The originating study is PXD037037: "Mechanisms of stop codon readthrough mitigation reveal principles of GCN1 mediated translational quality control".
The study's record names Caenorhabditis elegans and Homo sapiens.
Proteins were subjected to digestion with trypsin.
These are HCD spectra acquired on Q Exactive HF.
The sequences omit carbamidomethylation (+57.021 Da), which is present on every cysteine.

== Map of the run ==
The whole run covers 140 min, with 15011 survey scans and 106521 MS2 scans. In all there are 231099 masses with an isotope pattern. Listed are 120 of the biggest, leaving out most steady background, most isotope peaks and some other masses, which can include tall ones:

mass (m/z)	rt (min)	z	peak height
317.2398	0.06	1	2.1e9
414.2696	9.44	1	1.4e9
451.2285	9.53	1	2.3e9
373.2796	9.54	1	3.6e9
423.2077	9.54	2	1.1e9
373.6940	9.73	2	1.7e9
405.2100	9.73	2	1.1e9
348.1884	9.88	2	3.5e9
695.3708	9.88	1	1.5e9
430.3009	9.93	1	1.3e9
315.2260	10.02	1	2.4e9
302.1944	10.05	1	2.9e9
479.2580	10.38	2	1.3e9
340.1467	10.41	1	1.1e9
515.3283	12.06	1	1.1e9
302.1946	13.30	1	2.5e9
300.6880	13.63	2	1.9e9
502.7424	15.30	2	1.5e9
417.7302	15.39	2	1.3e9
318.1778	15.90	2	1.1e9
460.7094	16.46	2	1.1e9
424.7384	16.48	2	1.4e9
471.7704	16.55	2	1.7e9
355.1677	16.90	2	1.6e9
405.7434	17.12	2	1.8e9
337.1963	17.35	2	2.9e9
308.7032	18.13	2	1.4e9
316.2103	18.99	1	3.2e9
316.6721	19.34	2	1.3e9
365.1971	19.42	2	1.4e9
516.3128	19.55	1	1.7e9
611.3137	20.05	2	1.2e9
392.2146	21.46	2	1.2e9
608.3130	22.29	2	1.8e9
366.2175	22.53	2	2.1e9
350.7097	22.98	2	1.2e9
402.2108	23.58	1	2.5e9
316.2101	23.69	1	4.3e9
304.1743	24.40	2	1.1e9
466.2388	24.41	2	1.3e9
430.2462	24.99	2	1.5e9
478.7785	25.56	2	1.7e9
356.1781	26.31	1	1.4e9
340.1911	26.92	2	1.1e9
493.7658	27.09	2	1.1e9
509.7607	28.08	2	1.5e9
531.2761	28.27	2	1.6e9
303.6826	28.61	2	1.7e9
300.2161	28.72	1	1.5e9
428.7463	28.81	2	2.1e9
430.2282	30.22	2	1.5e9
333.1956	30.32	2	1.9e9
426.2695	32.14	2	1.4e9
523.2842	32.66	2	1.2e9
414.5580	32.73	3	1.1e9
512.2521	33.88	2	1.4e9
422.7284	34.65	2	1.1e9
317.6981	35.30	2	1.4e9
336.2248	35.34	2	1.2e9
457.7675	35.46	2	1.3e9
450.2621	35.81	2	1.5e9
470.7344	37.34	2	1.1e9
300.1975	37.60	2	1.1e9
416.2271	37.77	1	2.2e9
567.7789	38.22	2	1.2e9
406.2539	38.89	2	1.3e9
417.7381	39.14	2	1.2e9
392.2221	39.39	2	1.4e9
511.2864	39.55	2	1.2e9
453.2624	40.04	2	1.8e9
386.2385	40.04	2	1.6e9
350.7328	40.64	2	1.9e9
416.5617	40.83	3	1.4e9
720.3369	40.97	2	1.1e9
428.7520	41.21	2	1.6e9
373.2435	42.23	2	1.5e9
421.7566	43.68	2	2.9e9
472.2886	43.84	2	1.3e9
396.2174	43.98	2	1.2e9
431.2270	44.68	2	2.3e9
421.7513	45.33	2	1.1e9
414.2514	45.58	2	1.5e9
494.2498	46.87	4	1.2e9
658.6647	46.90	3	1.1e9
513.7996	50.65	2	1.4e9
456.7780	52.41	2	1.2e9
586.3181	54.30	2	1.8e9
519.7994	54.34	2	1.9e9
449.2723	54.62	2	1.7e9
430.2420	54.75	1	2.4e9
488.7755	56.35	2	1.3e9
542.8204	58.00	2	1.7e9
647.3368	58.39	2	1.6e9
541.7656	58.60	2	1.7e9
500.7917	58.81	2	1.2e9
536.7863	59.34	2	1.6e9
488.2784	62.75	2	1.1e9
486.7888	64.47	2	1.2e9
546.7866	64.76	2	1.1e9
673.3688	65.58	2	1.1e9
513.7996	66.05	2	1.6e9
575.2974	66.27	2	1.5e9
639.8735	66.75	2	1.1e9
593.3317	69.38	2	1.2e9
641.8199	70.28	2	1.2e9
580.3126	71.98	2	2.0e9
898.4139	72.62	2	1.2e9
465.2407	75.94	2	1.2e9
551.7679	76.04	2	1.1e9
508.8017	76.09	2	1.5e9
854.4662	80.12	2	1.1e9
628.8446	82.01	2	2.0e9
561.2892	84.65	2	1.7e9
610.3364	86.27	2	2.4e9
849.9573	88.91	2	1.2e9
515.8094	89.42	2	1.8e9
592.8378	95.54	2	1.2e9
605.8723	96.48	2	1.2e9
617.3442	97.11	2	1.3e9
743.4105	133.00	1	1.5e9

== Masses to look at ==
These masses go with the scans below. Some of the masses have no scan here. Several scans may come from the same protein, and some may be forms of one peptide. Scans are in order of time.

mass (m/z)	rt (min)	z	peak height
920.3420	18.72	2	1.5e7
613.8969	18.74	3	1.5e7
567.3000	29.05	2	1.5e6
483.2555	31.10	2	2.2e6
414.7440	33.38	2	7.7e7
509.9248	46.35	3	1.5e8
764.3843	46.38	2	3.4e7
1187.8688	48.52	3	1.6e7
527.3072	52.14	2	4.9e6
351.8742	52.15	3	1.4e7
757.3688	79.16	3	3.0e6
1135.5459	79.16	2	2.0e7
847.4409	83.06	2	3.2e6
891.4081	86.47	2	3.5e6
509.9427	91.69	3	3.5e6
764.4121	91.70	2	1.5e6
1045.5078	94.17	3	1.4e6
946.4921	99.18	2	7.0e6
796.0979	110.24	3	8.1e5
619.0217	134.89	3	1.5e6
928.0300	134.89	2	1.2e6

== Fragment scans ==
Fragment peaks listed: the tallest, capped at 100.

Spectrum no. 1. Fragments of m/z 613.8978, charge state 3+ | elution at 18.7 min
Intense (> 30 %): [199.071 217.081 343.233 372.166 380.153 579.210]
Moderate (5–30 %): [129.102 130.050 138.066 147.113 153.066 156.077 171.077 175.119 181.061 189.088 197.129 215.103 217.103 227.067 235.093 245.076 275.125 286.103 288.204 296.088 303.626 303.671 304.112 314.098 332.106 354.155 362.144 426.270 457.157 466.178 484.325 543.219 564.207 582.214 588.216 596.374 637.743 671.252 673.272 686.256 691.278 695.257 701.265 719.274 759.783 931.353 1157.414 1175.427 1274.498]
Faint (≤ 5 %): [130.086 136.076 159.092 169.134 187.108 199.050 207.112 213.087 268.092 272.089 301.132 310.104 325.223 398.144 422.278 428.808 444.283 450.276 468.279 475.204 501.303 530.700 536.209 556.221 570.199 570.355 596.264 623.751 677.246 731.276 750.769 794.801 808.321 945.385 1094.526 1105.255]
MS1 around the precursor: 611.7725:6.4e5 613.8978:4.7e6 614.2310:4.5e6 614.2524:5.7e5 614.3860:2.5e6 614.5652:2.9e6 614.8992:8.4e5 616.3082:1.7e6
Labelled peaks: {"217.08": "a2", "227.07": "b2-18", "235.09": "y2", "245.08": "b2", "304.11": "y3-18", "314.10": "internal DES-18", "332.11": "internal DES", "457.16": "internal PDED", "466.18": "b8(2+)", "475.20": "internal AEHH", "530.70": "b9(2+)", "556.22": "internal PDEDV", "564.21": "b5-18", "579.21": "b10-18(2+)", "582.21": "b5", "588.22": "b10(2+)", "637.74": "b11(2+)", "671.25": "internal PDEDVD", "686.26": "b12-18(2+)", "691.28": "a6", "695.26": "b12(2+)", "701.27": "b6-18", "719.27": "b6", "750.77": "b13-18(2+)", "759.78": "b13(2+)", "931.35": "b8", "1157.41": "b10-18", "1175.43": "b10", "1274.50": "b11"}
Candidate: EDAEHHPDEDVDESES
Confidence in the match: 99%
Not ruled out: n/a

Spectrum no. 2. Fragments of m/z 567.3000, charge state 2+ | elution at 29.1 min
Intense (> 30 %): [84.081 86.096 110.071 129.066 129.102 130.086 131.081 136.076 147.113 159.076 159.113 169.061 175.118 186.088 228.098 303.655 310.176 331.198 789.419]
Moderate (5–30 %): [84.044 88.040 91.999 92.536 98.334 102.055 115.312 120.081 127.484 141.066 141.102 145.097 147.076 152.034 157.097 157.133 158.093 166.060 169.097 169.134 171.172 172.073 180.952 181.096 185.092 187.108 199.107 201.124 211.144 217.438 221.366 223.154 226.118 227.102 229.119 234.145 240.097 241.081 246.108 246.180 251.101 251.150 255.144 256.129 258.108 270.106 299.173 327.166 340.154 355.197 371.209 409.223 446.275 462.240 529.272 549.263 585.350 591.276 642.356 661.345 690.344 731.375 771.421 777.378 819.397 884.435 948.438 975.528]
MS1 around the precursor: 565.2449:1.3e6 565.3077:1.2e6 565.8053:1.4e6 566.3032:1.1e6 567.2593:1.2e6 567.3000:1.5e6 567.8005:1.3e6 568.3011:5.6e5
Labelled peaks: {"84.08": "imm(K-17)", "86.10": "imm(L/I)", "110.07": "imm(H)", "120.08": "imm(F)", "129.10": "y1-18", "130.09": "y1-17", "131.08": "a2", "141.07": "b2-18", "147.11": "y1", "159.08": "b2", "228.10": "b3-18", "234.15": "y2", "246.11": "b3", "327.17": "b4-18", "529.27": "y5", "642.36": "y6", "771.42": "y7-18", "789.42": "y7", "975.53": "y9"}
Candidate: SASVFLGTHSK
Confidence in the match: 99%
Not ruled out: n/a

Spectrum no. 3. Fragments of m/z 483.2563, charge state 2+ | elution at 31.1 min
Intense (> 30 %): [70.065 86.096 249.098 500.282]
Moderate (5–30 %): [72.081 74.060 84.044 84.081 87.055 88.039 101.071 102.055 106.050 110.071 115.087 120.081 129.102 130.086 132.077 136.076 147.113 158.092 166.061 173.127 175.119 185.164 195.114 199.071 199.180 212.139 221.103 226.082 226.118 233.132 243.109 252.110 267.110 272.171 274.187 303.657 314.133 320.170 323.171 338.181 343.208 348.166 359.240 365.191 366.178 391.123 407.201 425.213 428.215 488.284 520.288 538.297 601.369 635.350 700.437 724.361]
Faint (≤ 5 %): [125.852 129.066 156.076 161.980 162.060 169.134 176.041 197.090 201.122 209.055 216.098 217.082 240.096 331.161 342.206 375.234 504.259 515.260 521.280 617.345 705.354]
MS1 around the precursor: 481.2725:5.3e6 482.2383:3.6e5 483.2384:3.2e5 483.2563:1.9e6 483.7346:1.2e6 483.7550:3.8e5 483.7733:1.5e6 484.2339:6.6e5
Labelled peaks: {"70.07": "imm(P)", "84.04": "imm(Q-17)", "86.10": "imm(L/I)", "88.04": "y1-18", "101.07": "imm(Q)", "106.05": "y1", "110.07": "imm(H)", "173.13": "a2", "201.12": "b2", "216.10": "y2-18", "217.08": "y2-17", "314.13": "y3-17", "320.17": "b3-18", "323.17": "internal PPQ", "331.16": "y3", "338.18": "b3", "407.20": "b4-18", "425.21": "b4", "428.22": "y4", "520.29": "b5-18", "538.30": "b5", "617.35": "b6-18", "635.35": "b6"}
Candidate: SLHSLPPQS
Confidence in the match: 99%
Not ruled out: n/a

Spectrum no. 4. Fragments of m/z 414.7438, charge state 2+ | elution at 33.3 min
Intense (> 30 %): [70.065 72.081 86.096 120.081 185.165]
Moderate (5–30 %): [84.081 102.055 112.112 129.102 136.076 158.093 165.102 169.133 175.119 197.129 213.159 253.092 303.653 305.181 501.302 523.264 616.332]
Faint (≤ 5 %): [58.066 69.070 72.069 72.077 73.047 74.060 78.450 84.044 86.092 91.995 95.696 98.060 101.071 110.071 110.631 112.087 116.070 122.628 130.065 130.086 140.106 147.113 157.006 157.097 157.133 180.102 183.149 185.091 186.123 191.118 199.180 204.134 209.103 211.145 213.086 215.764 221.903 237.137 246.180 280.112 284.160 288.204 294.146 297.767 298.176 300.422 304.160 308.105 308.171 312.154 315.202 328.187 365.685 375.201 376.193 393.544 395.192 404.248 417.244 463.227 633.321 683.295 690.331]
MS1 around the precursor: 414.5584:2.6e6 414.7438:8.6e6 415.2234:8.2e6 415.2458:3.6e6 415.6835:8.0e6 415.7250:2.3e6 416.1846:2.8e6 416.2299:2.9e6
Labelled peaks: {"70.07": "imm(P)", "72.08": "imm(V)", "74.06": "imm(T)", "84.08": "imm(K-17)", "86.10": "imm(L/I)", "129.10": "y1-18", "130.09": "y1-17", "147.11": "y1", "169.13": "internal PV-28", "185.09": "internal DP-28", "185.17": "a2", "186.12": "y2-18", "197.13": "internal PV", "204.13": "y2", "213.09": "internal DP", "213.16": "b2", "298.18": "internal PVT", "305.18": "y3", "312.15": "internal DPV", "328.19": "b3", "404.25": "y4", "501.30": "y5", "616.33": "y6"}
Candidate: VIDPVTGK
Confidence in the match: 80%
Not ruled out: anything else [20%]

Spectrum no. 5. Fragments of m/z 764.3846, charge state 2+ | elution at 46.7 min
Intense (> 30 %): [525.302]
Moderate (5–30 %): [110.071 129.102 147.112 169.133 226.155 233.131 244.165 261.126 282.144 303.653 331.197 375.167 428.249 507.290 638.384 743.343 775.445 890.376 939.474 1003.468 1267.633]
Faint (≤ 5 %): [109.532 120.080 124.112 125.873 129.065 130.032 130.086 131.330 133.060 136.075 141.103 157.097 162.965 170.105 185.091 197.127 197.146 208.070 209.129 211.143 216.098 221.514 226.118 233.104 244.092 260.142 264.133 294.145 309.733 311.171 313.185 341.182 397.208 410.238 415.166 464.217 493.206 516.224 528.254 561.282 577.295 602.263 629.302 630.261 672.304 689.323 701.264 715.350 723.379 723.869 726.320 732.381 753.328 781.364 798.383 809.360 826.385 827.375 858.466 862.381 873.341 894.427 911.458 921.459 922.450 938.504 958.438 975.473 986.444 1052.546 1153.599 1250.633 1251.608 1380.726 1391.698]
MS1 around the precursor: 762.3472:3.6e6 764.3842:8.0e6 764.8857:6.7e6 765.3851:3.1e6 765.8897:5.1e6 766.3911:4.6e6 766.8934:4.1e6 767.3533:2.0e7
Labelled peaks: {"110.07": "imm(H)", "129.10": "y1-18", "130.09": "y1-17", "136.08": "imm(Y)", "147.11": "y1", "157.10": "internal PS-28", "185.09": "internal PS", "197.13": "b2-64", "211.14": "internal LP", "216.10": "internal NT", "226.16": "y2-18", "233.13": "a2", "244.17": "y2", "261.13": "b2", "264.13": "internal PPS-18", "282.14": "internal PPS", "311.17": "b3-64", "313.19": "y3-18", "331.20": "y3", "375.17": "b3", "410.24": "y4-18", "428.25": "y4", "493.21": "internal NTNY", "507.29": "y5-18", "525.30": "y5", "528.25": "internal NYHL", "577.30": "y10(2+)", "638.38": "y6", "689.32": "b6-64", "732.38": "p-64(2+)", "753.33": "b6", "775.45": "y7", "826.39": "b7-64", "862.38": "a7", "890.38": "b7", "938.50": "y8", "975.47": "a8", "986.44": "b8-17", "1003.47": "b8", "1052.55": "y9", "1153.60": "y10", "1267.63": "y11", "1380.73": "y12"}
Candidate: M(ox)LNTNYHLPPSPK
Confidence in the match: 99%
Not ruled out: n/a

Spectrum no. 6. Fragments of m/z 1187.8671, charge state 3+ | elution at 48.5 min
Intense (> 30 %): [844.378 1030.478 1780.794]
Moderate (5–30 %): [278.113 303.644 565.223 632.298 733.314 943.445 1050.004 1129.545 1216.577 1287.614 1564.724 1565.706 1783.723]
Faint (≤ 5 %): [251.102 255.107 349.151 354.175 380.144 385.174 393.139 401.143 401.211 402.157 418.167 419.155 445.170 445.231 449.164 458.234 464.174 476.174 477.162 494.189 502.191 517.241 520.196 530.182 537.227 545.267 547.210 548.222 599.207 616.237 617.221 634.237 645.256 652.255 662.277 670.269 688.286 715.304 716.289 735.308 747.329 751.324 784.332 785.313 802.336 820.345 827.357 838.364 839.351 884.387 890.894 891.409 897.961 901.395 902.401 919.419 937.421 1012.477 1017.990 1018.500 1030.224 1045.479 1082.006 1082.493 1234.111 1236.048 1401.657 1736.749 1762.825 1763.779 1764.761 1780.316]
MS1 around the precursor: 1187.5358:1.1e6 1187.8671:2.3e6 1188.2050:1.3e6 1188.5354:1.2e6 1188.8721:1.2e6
Labelled peaks: none
Candidate: unassigned

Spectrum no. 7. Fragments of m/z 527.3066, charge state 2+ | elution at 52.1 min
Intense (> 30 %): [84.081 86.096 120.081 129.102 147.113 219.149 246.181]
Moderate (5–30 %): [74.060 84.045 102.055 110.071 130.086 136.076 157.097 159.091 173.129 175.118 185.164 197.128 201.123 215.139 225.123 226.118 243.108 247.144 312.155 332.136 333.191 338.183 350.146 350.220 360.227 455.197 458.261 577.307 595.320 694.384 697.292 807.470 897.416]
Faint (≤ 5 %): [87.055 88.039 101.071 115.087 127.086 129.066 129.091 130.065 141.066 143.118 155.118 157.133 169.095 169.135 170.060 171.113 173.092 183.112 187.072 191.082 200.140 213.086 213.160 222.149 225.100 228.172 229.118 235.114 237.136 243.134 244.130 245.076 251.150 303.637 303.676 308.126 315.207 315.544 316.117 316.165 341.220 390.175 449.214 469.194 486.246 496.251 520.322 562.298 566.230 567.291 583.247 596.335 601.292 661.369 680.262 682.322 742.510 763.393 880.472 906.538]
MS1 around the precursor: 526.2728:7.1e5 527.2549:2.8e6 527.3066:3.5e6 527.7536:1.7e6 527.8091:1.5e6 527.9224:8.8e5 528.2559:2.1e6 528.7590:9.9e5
Labelled peaks: {"84.08": "imm(K-17)", "86.10": "imm(L/I)", "88.04": "imm(D)", "110.07": "imm(H)", "120.08": "imm(F)", "129.10": "y1-18", "130.09": "y1-17", "147.11": "y1", "185.16": "internal VL-28", "213.09": "internal PD", "213.16": "internal VL", "219.15": "a2", "228.17": "y2-18", "237.14": "internal VH", "246.18": "y2", "247.14": "b2", "312.16": "internal PDV", "350.15": "internal HPD", "350.22": "internal LVH", "360.23": "b3", "449.21": "internal VHPD", "458.26": "y4", "577.31": "y5-18", "595.32": "y5", "694.38": "y6", "807.47": "y7", "906.54": "y8"}
Candidate: FVLVHPDVK
Confidence in the match: 99%
Not ruled out: n/a

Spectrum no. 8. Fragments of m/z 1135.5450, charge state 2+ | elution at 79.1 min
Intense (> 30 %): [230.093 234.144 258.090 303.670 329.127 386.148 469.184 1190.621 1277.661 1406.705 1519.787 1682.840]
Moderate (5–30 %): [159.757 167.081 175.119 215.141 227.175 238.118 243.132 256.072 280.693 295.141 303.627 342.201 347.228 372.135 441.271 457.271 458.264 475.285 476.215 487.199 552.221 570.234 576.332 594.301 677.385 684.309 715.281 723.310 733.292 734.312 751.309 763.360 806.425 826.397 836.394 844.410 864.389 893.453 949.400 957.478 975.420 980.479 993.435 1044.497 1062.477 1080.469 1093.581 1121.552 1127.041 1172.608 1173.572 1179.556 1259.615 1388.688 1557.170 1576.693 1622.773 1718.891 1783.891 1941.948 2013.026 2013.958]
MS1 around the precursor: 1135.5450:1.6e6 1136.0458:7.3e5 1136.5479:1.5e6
Labelled peaks: {"230.09": "a2", "234.14": "y2", "243.13": "internal LE", "258.09": "b2", "329.13": "b3", "347.23": "y3", "386.15": "b4", "457.27": "y4-18", "458.26": "y4-17", "469.18": "b5-18", "475.29": "y4", "487.20": "b5", "570.23": "b6-18", "576.33": "y5", "677.39": "y6", "723.31": "a7", "733.29": "b7-18", "751.31": "b7", "806.43": "y7", "836.39": "a8", "864.39": "b8", "893.45": "y8", "975.42": "b9-18", "980.48": "y9", "993.44": "b9", "1080.47": "b10", "1093.58": "y10", "1127.04": "p-17(2+)", "1172.61": "y11-18", "1190.62": "y11", "1277.66": "y12", "1388.69": "y13-18", "1406.71": "y13", "1519.79": "y14", "1682.84": "y15", "1783.89": "y16", "1941.95": "y18", "2013.03": "y19"}
Candidate: PCAGTTYLESPLSSETTQLSK
Confidence in the match: 99%
Not ruled out: n/a

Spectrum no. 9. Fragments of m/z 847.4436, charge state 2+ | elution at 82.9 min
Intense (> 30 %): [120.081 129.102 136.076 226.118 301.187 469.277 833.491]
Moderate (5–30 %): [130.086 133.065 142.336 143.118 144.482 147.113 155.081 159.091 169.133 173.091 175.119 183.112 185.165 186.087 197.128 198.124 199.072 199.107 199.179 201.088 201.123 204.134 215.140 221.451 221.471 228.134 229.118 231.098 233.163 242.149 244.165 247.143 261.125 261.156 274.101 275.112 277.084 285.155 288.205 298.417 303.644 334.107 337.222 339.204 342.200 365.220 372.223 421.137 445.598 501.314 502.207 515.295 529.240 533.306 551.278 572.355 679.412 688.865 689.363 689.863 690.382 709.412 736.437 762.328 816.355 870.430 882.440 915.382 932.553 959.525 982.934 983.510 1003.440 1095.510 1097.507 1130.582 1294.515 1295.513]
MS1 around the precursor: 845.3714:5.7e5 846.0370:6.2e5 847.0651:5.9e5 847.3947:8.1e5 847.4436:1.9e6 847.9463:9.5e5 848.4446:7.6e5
Labelled peaks: {"129.10": "y1-18", "130.09": "y1-17", "147.11": "y1", "201.12": "a2", "204.13": "y2", "226.12": "internal APG", "229.12": "b2", "274.10": "internal SGE", "301.19": "y3", "334.11": "internal GEM(ox)", "342.20": "b3", "365.22": "internal PGPL", "372.22": "y4", "421.14": "internal SGEM(ox)", "469.28": "y5", "533.31": "internal PGPLPA", "679.41": "y7", "736.44": "y8", "762.33": "b7", "833.49": "y9", "932.55": "y10"}
Candidate: LDLSGEM(ox)VPGPLPAPGK
Confidence in the match: 99%
Not ruled out: n/a

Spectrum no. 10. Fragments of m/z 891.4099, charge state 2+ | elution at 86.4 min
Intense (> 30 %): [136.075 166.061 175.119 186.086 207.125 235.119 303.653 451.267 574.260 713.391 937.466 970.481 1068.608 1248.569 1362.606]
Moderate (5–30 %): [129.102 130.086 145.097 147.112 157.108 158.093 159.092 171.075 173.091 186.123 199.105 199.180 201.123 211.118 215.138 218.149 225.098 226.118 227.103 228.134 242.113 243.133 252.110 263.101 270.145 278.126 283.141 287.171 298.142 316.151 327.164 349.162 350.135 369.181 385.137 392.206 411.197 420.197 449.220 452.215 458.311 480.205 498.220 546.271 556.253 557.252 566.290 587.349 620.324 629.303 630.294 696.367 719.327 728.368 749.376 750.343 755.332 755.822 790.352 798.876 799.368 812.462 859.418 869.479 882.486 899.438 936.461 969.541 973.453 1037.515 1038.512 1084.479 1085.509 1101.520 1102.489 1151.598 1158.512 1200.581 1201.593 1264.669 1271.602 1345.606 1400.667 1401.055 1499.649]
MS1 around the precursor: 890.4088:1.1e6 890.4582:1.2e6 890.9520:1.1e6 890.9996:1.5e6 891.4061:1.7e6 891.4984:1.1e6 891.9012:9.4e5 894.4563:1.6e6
Labelled peaks: {"136.08": "imm(Y)", "157.11": "y1-18", "158.09": "a2", "159.09": "imm(W)", "175.12": "y1", "186.09": "b2", "283.14": "b3", "349.16": "internal NPH", "350.14": "internal YDA", "392.21": "a4", "420.20": "b4", "451.27": "y3", "566.29": "y4", "750.34": "y11(2+)", "790.35": "y12-17(2+)", "798.88": "y12(2+)", "899.44": "y6", "970.48": "y7", "1085.51": "y8", "1248.57": "y9", "1345.61": "y10-17", "1362.61": "y10", "1499.65": "y11"}
Candidate: ANPHNYDAWFDYLR
Confidence in the match: 90%
Not ruled out: n/a
Probably co-isolated: RTGAIVDVPVGEELLGR [z=2] - y4 458.31, y5 587.35, b7 713.39, b8 812.46, y9 969.54, y10 1068.61

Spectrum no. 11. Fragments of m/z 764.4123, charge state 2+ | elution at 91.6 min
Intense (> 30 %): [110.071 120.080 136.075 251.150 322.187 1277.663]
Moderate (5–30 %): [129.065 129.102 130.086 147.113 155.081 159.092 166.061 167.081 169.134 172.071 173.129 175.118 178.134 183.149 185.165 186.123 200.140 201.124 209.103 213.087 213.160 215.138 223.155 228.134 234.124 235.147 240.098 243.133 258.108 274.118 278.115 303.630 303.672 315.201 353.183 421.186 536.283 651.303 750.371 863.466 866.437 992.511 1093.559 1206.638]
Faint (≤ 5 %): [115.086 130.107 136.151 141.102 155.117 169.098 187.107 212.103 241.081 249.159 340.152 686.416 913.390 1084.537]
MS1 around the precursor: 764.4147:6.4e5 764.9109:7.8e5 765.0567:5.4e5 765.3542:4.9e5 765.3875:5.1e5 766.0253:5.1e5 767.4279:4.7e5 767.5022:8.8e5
Labelled peaks: {"110.07": "imm(H)", "120.08": "imm(F)", "175.12": "y1", "185.17": "internal LV-28", "209.10": "internal HA", "213.16": "internal LV", "215.14": "internal LT", "223.16": "a2", "243.13": "internal EL", "251.15": "b2", "322.19": "b3", "536.28": "y4", "651.30": "y5", "750.37": "y6", "863.47": "y7", "992.51": "y8", "1093.56": "y9", "1206.64": "b11", "1277.66": "y11"}
Candidate: LHALTELVDVDFR
Confidence in the match: 99%
Not ruled out: n/a

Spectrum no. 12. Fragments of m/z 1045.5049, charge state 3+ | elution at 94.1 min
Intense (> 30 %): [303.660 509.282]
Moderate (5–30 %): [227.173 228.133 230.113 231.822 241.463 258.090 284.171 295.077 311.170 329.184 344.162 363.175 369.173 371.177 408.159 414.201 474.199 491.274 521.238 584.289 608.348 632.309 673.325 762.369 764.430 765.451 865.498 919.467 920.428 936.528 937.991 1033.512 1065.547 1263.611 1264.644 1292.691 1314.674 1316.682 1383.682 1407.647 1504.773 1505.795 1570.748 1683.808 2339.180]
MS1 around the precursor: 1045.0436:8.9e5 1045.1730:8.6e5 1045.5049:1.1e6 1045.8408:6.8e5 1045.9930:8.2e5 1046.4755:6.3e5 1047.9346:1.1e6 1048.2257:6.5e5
Labelled peaks: {"230.11": "internal ATG", "284.17": "y2", "311.17": "b3-18", "329.18": "b3", "363.18": "internal PQH", "491.27": "y4-18", "509.28": "y4", "608.35": "y5", "673.33": "b7-18", "762.37": "b8", "764.43": "y7", "865.50": "y8", "936.53": "y9", "1314.67": "y12"}
Candidate: SLQTGGFAWEGEVENNVYSQATGVVPQHK at M+2
Confidence in the match: 80%
Not ruled out: anything else [20%]

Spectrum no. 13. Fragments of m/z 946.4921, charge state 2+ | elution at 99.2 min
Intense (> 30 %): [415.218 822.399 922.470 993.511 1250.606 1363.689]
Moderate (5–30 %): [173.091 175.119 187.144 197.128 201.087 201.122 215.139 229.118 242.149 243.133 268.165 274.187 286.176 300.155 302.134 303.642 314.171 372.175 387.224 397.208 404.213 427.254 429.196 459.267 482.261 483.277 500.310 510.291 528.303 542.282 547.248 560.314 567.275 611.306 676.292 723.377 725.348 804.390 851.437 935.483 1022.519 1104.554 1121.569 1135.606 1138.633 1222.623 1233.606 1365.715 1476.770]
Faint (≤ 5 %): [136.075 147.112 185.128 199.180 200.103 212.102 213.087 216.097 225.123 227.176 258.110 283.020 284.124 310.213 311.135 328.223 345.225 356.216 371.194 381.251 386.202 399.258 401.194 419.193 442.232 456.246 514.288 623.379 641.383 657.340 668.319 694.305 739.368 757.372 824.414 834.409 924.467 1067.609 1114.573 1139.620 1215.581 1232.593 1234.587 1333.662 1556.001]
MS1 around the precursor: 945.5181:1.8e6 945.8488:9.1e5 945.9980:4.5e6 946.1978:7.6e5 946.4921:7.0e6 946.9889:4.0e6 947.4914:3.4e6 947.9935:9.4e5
Labelled peaks: {"136.08": "imm(Y)", "147.11": "y1", "201.12": "a2", "229.12": "b2", "268.17": "internal IPG", "300.16": "b3", "314.17": "internal LAE", "371.19": "internal ELQ", "386.20": "y3-18", "404.21": "y3", "419.19": "internal PGTY", "427.25": "internal LAEL", "429.20": "b4", "442.23": "internal AELQ", "514.29": "a5", "542.28": "b5", "547.25": "internal PGTYQ", "567.28": "y4", "668.32": "y5", "676.29": "internal PGTYQE", "723.38": "y13-18(2+)", "725.35": "y6", "739.37": "b7-18", "757.37": "b7", "804.39": "y7-18", "822.40": "y7", "935.48": "y8", "1022.52": "y9", "1135.61": "y10", "1222.62": "y11", "1333.66": "y12-17"}
Candidate: DLAELQSLSIPGTYQEK
Confidence in the match: 90%
Not ruled out: n/a

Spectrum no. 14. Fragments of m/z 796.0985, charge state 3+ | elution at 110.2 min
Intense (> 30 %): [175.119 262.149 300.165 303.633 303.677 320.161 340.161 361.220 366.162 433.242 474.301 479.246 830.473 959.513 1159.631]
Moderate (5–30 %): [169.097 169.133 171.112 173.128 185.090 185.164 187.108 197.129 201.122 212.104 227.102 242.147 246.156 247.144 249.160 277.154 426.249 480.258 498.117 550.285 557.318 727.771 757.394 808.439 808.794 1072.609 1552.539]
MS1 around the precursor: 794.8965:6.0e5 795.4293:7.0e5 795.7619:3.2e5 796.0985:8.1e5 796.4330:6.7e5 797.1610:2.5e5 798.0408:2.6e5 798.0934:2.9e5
Labelled peaks: {"169.10": "internal VS-18", "173.13": "internal IS-28", "175.12": "y1", "187.11": "internal VS", "201.12": "internal IS", "212.10": "internal NP", "249.16": "internal YL-28", "262.15": "y2", "277.15": "internal YL", "320.16": "b3", "340.16": "internal PNQ", "361.22": "y3", "433.24": "b4", "474.30": "y4", "480.26": "y8(2+)", "757.39": "b7-17", "830.47": "y7", "959.51": "y8", "1072.61": "y9", "1159.63": "y10"}
Candidate: GVYLINNPNQISLEENILVSR at M+1
Confidence in the match: 95%
Not ruled out: n/a

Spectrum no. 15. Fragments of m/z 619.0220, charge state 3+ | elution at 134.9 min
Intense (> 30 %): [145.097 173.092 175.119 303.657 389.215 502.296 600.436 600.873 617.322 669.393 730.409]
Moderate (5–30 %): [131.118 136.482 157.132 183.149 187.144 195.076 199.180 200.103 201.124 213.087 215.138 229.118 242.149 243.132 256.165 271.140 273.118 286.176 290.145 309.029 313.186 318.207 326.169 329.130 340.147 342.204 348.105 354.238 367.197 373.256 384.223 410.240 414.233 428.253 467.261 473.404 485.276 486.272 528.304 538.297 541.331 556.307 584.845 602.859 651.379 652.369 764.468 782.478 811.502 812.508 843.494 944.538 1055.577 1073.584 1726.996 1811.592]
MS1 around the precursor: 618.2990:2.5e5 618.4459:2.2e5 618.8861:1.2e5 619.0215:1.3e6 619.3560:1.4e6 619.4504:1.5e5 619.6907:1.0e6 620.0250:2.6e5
Labelled peaks: {"145.10": "a2", "173.09": "b2", "175.12": "y1", "187.14": "internal TL-28", "200.10": "internal QA", "201.12": "internal LD-28", "215.14": "internal TL", "229.12": "internal LD", "242.15": "internal LQ", "243.13": "internal LE", "256.17": "internal AAL", "271.14": "internal QAA", "273.12": "y2-17", "286.18": "b3", "290.15": "y2", "313.19": "internal ALQ", "342.20": "internal LLD", "384.22": "internal ALQA", "389.22": "y3", "414.23": "b4", "467.26": "b5-18", "485.28": "b5", "502.30": "y4", "538.30": "b6-18", "556.31": "b6", "617.32": "y5", "651.38": "b7-18", "652.37": "b7-17", "669.39": "b7", "730.41": "y6", "764.47": "b8-18", "782.48": "b8", "843.49": "y7", "944.54": "y8", "1055.58": "y9-18", "1073.58": "y9"}
Candidate: TALQAALLETLLDLVDR
Confidence in the match: 99%
Not ruled out: n/a

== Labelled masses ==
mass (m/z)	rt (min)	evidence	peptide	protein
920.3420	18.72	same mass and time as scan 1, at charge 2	EDAEHHPDEDVDESES	CRNKL1
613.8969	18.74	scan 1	EDAEHHPDEDVDESES	CRNKL1
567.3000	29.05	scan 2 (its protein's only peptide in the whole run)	SASVFLGTHSK	TTLL5 (rests on one peptide)
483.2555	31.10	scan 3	SLHSLPPQS	MT-ATP8
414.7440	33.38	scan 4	VIDPVTGK (uncertain)	MRPS17, if the peptide is right
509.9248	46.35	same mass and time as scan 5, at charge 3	M(ox)LNTNYHLPPSPK	MT-ATP8
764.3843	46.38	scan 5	M(ox)LNTNYHLPPSPK	MT-ATP8
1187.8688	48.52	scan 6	unlabelled	-
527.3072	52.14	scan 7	FVLVHPDVK	CRNKL1
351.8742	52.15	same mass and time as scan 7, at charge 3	FVLVHPDVK	CRNKL1
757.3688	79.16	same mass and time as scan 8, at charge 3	PCAGTTYLESPLSSETTQLSK	MRPS17
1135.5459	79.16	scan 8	PCAGTTYLESPLSSETTQLSK	MRPS17
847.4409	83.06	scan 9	LDLSGEM(ox)VPGPLPAPGK	CEP72
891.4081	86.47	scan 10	ANPHNYDAWFDYLR	CRNKL1
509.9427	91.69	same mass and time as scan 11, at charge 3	LHALTELVDVDFR	CEP72
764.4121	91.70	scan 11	LHALTELVDVDFR	CEP72
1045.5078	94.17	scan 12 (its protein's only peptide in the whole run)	SLQTGGFAWEGEVENNVYSQATGVVPQHK at M+2 (uncertain)	TTLL5, if the peptide is right (rests on one peptide)
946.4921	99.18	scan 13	DLAELQSLSIPGTYQEK	CEP72
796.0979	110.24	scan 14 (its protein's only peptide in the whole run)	GVYLINNPNQISLEENILVSR at M+1	TTLL5 (rests on one peptide)
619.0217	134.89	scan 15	TALQAALLETLLDLVDR	CEP72
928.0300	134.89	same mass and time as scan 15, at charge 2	TALQAALLETLLDLVDR	CEP72

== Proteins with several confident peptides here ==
- Scans 1, 7 and 10: 3 peptides of Crooked neck-like protein 1 (CRNKL1, Q9BZJ0, Homo sapiens). These scans cover residues 369-377, 486-499 and 833-848 of its 848 residues.
- Scans 2 and 14: 2 peptides of Tubulin polyglutamylase TTLL5 (TTLL5, Q6EMB2, Homo sapiens). These scans cover residues 189-209 and 813-823 of its 1281 residues. Scan 12 may belong here too.
- Scans 3 and 5: 2 peptides of ATP synthase F(0) complex subunit 8 (MT-ATP8, P03928, Homo sapiens). These scans cover residues 28-40 and 60-68 of its 68 residues.
- Scans 9, 11, 13 and 15: 4 peptides of Centrosomal protein of 72 kDa (CEP72, Q9P209, Homo sapiens). These scans cover residues 26-42, 97-109, 315-331 and 416-432 of its 647 residues.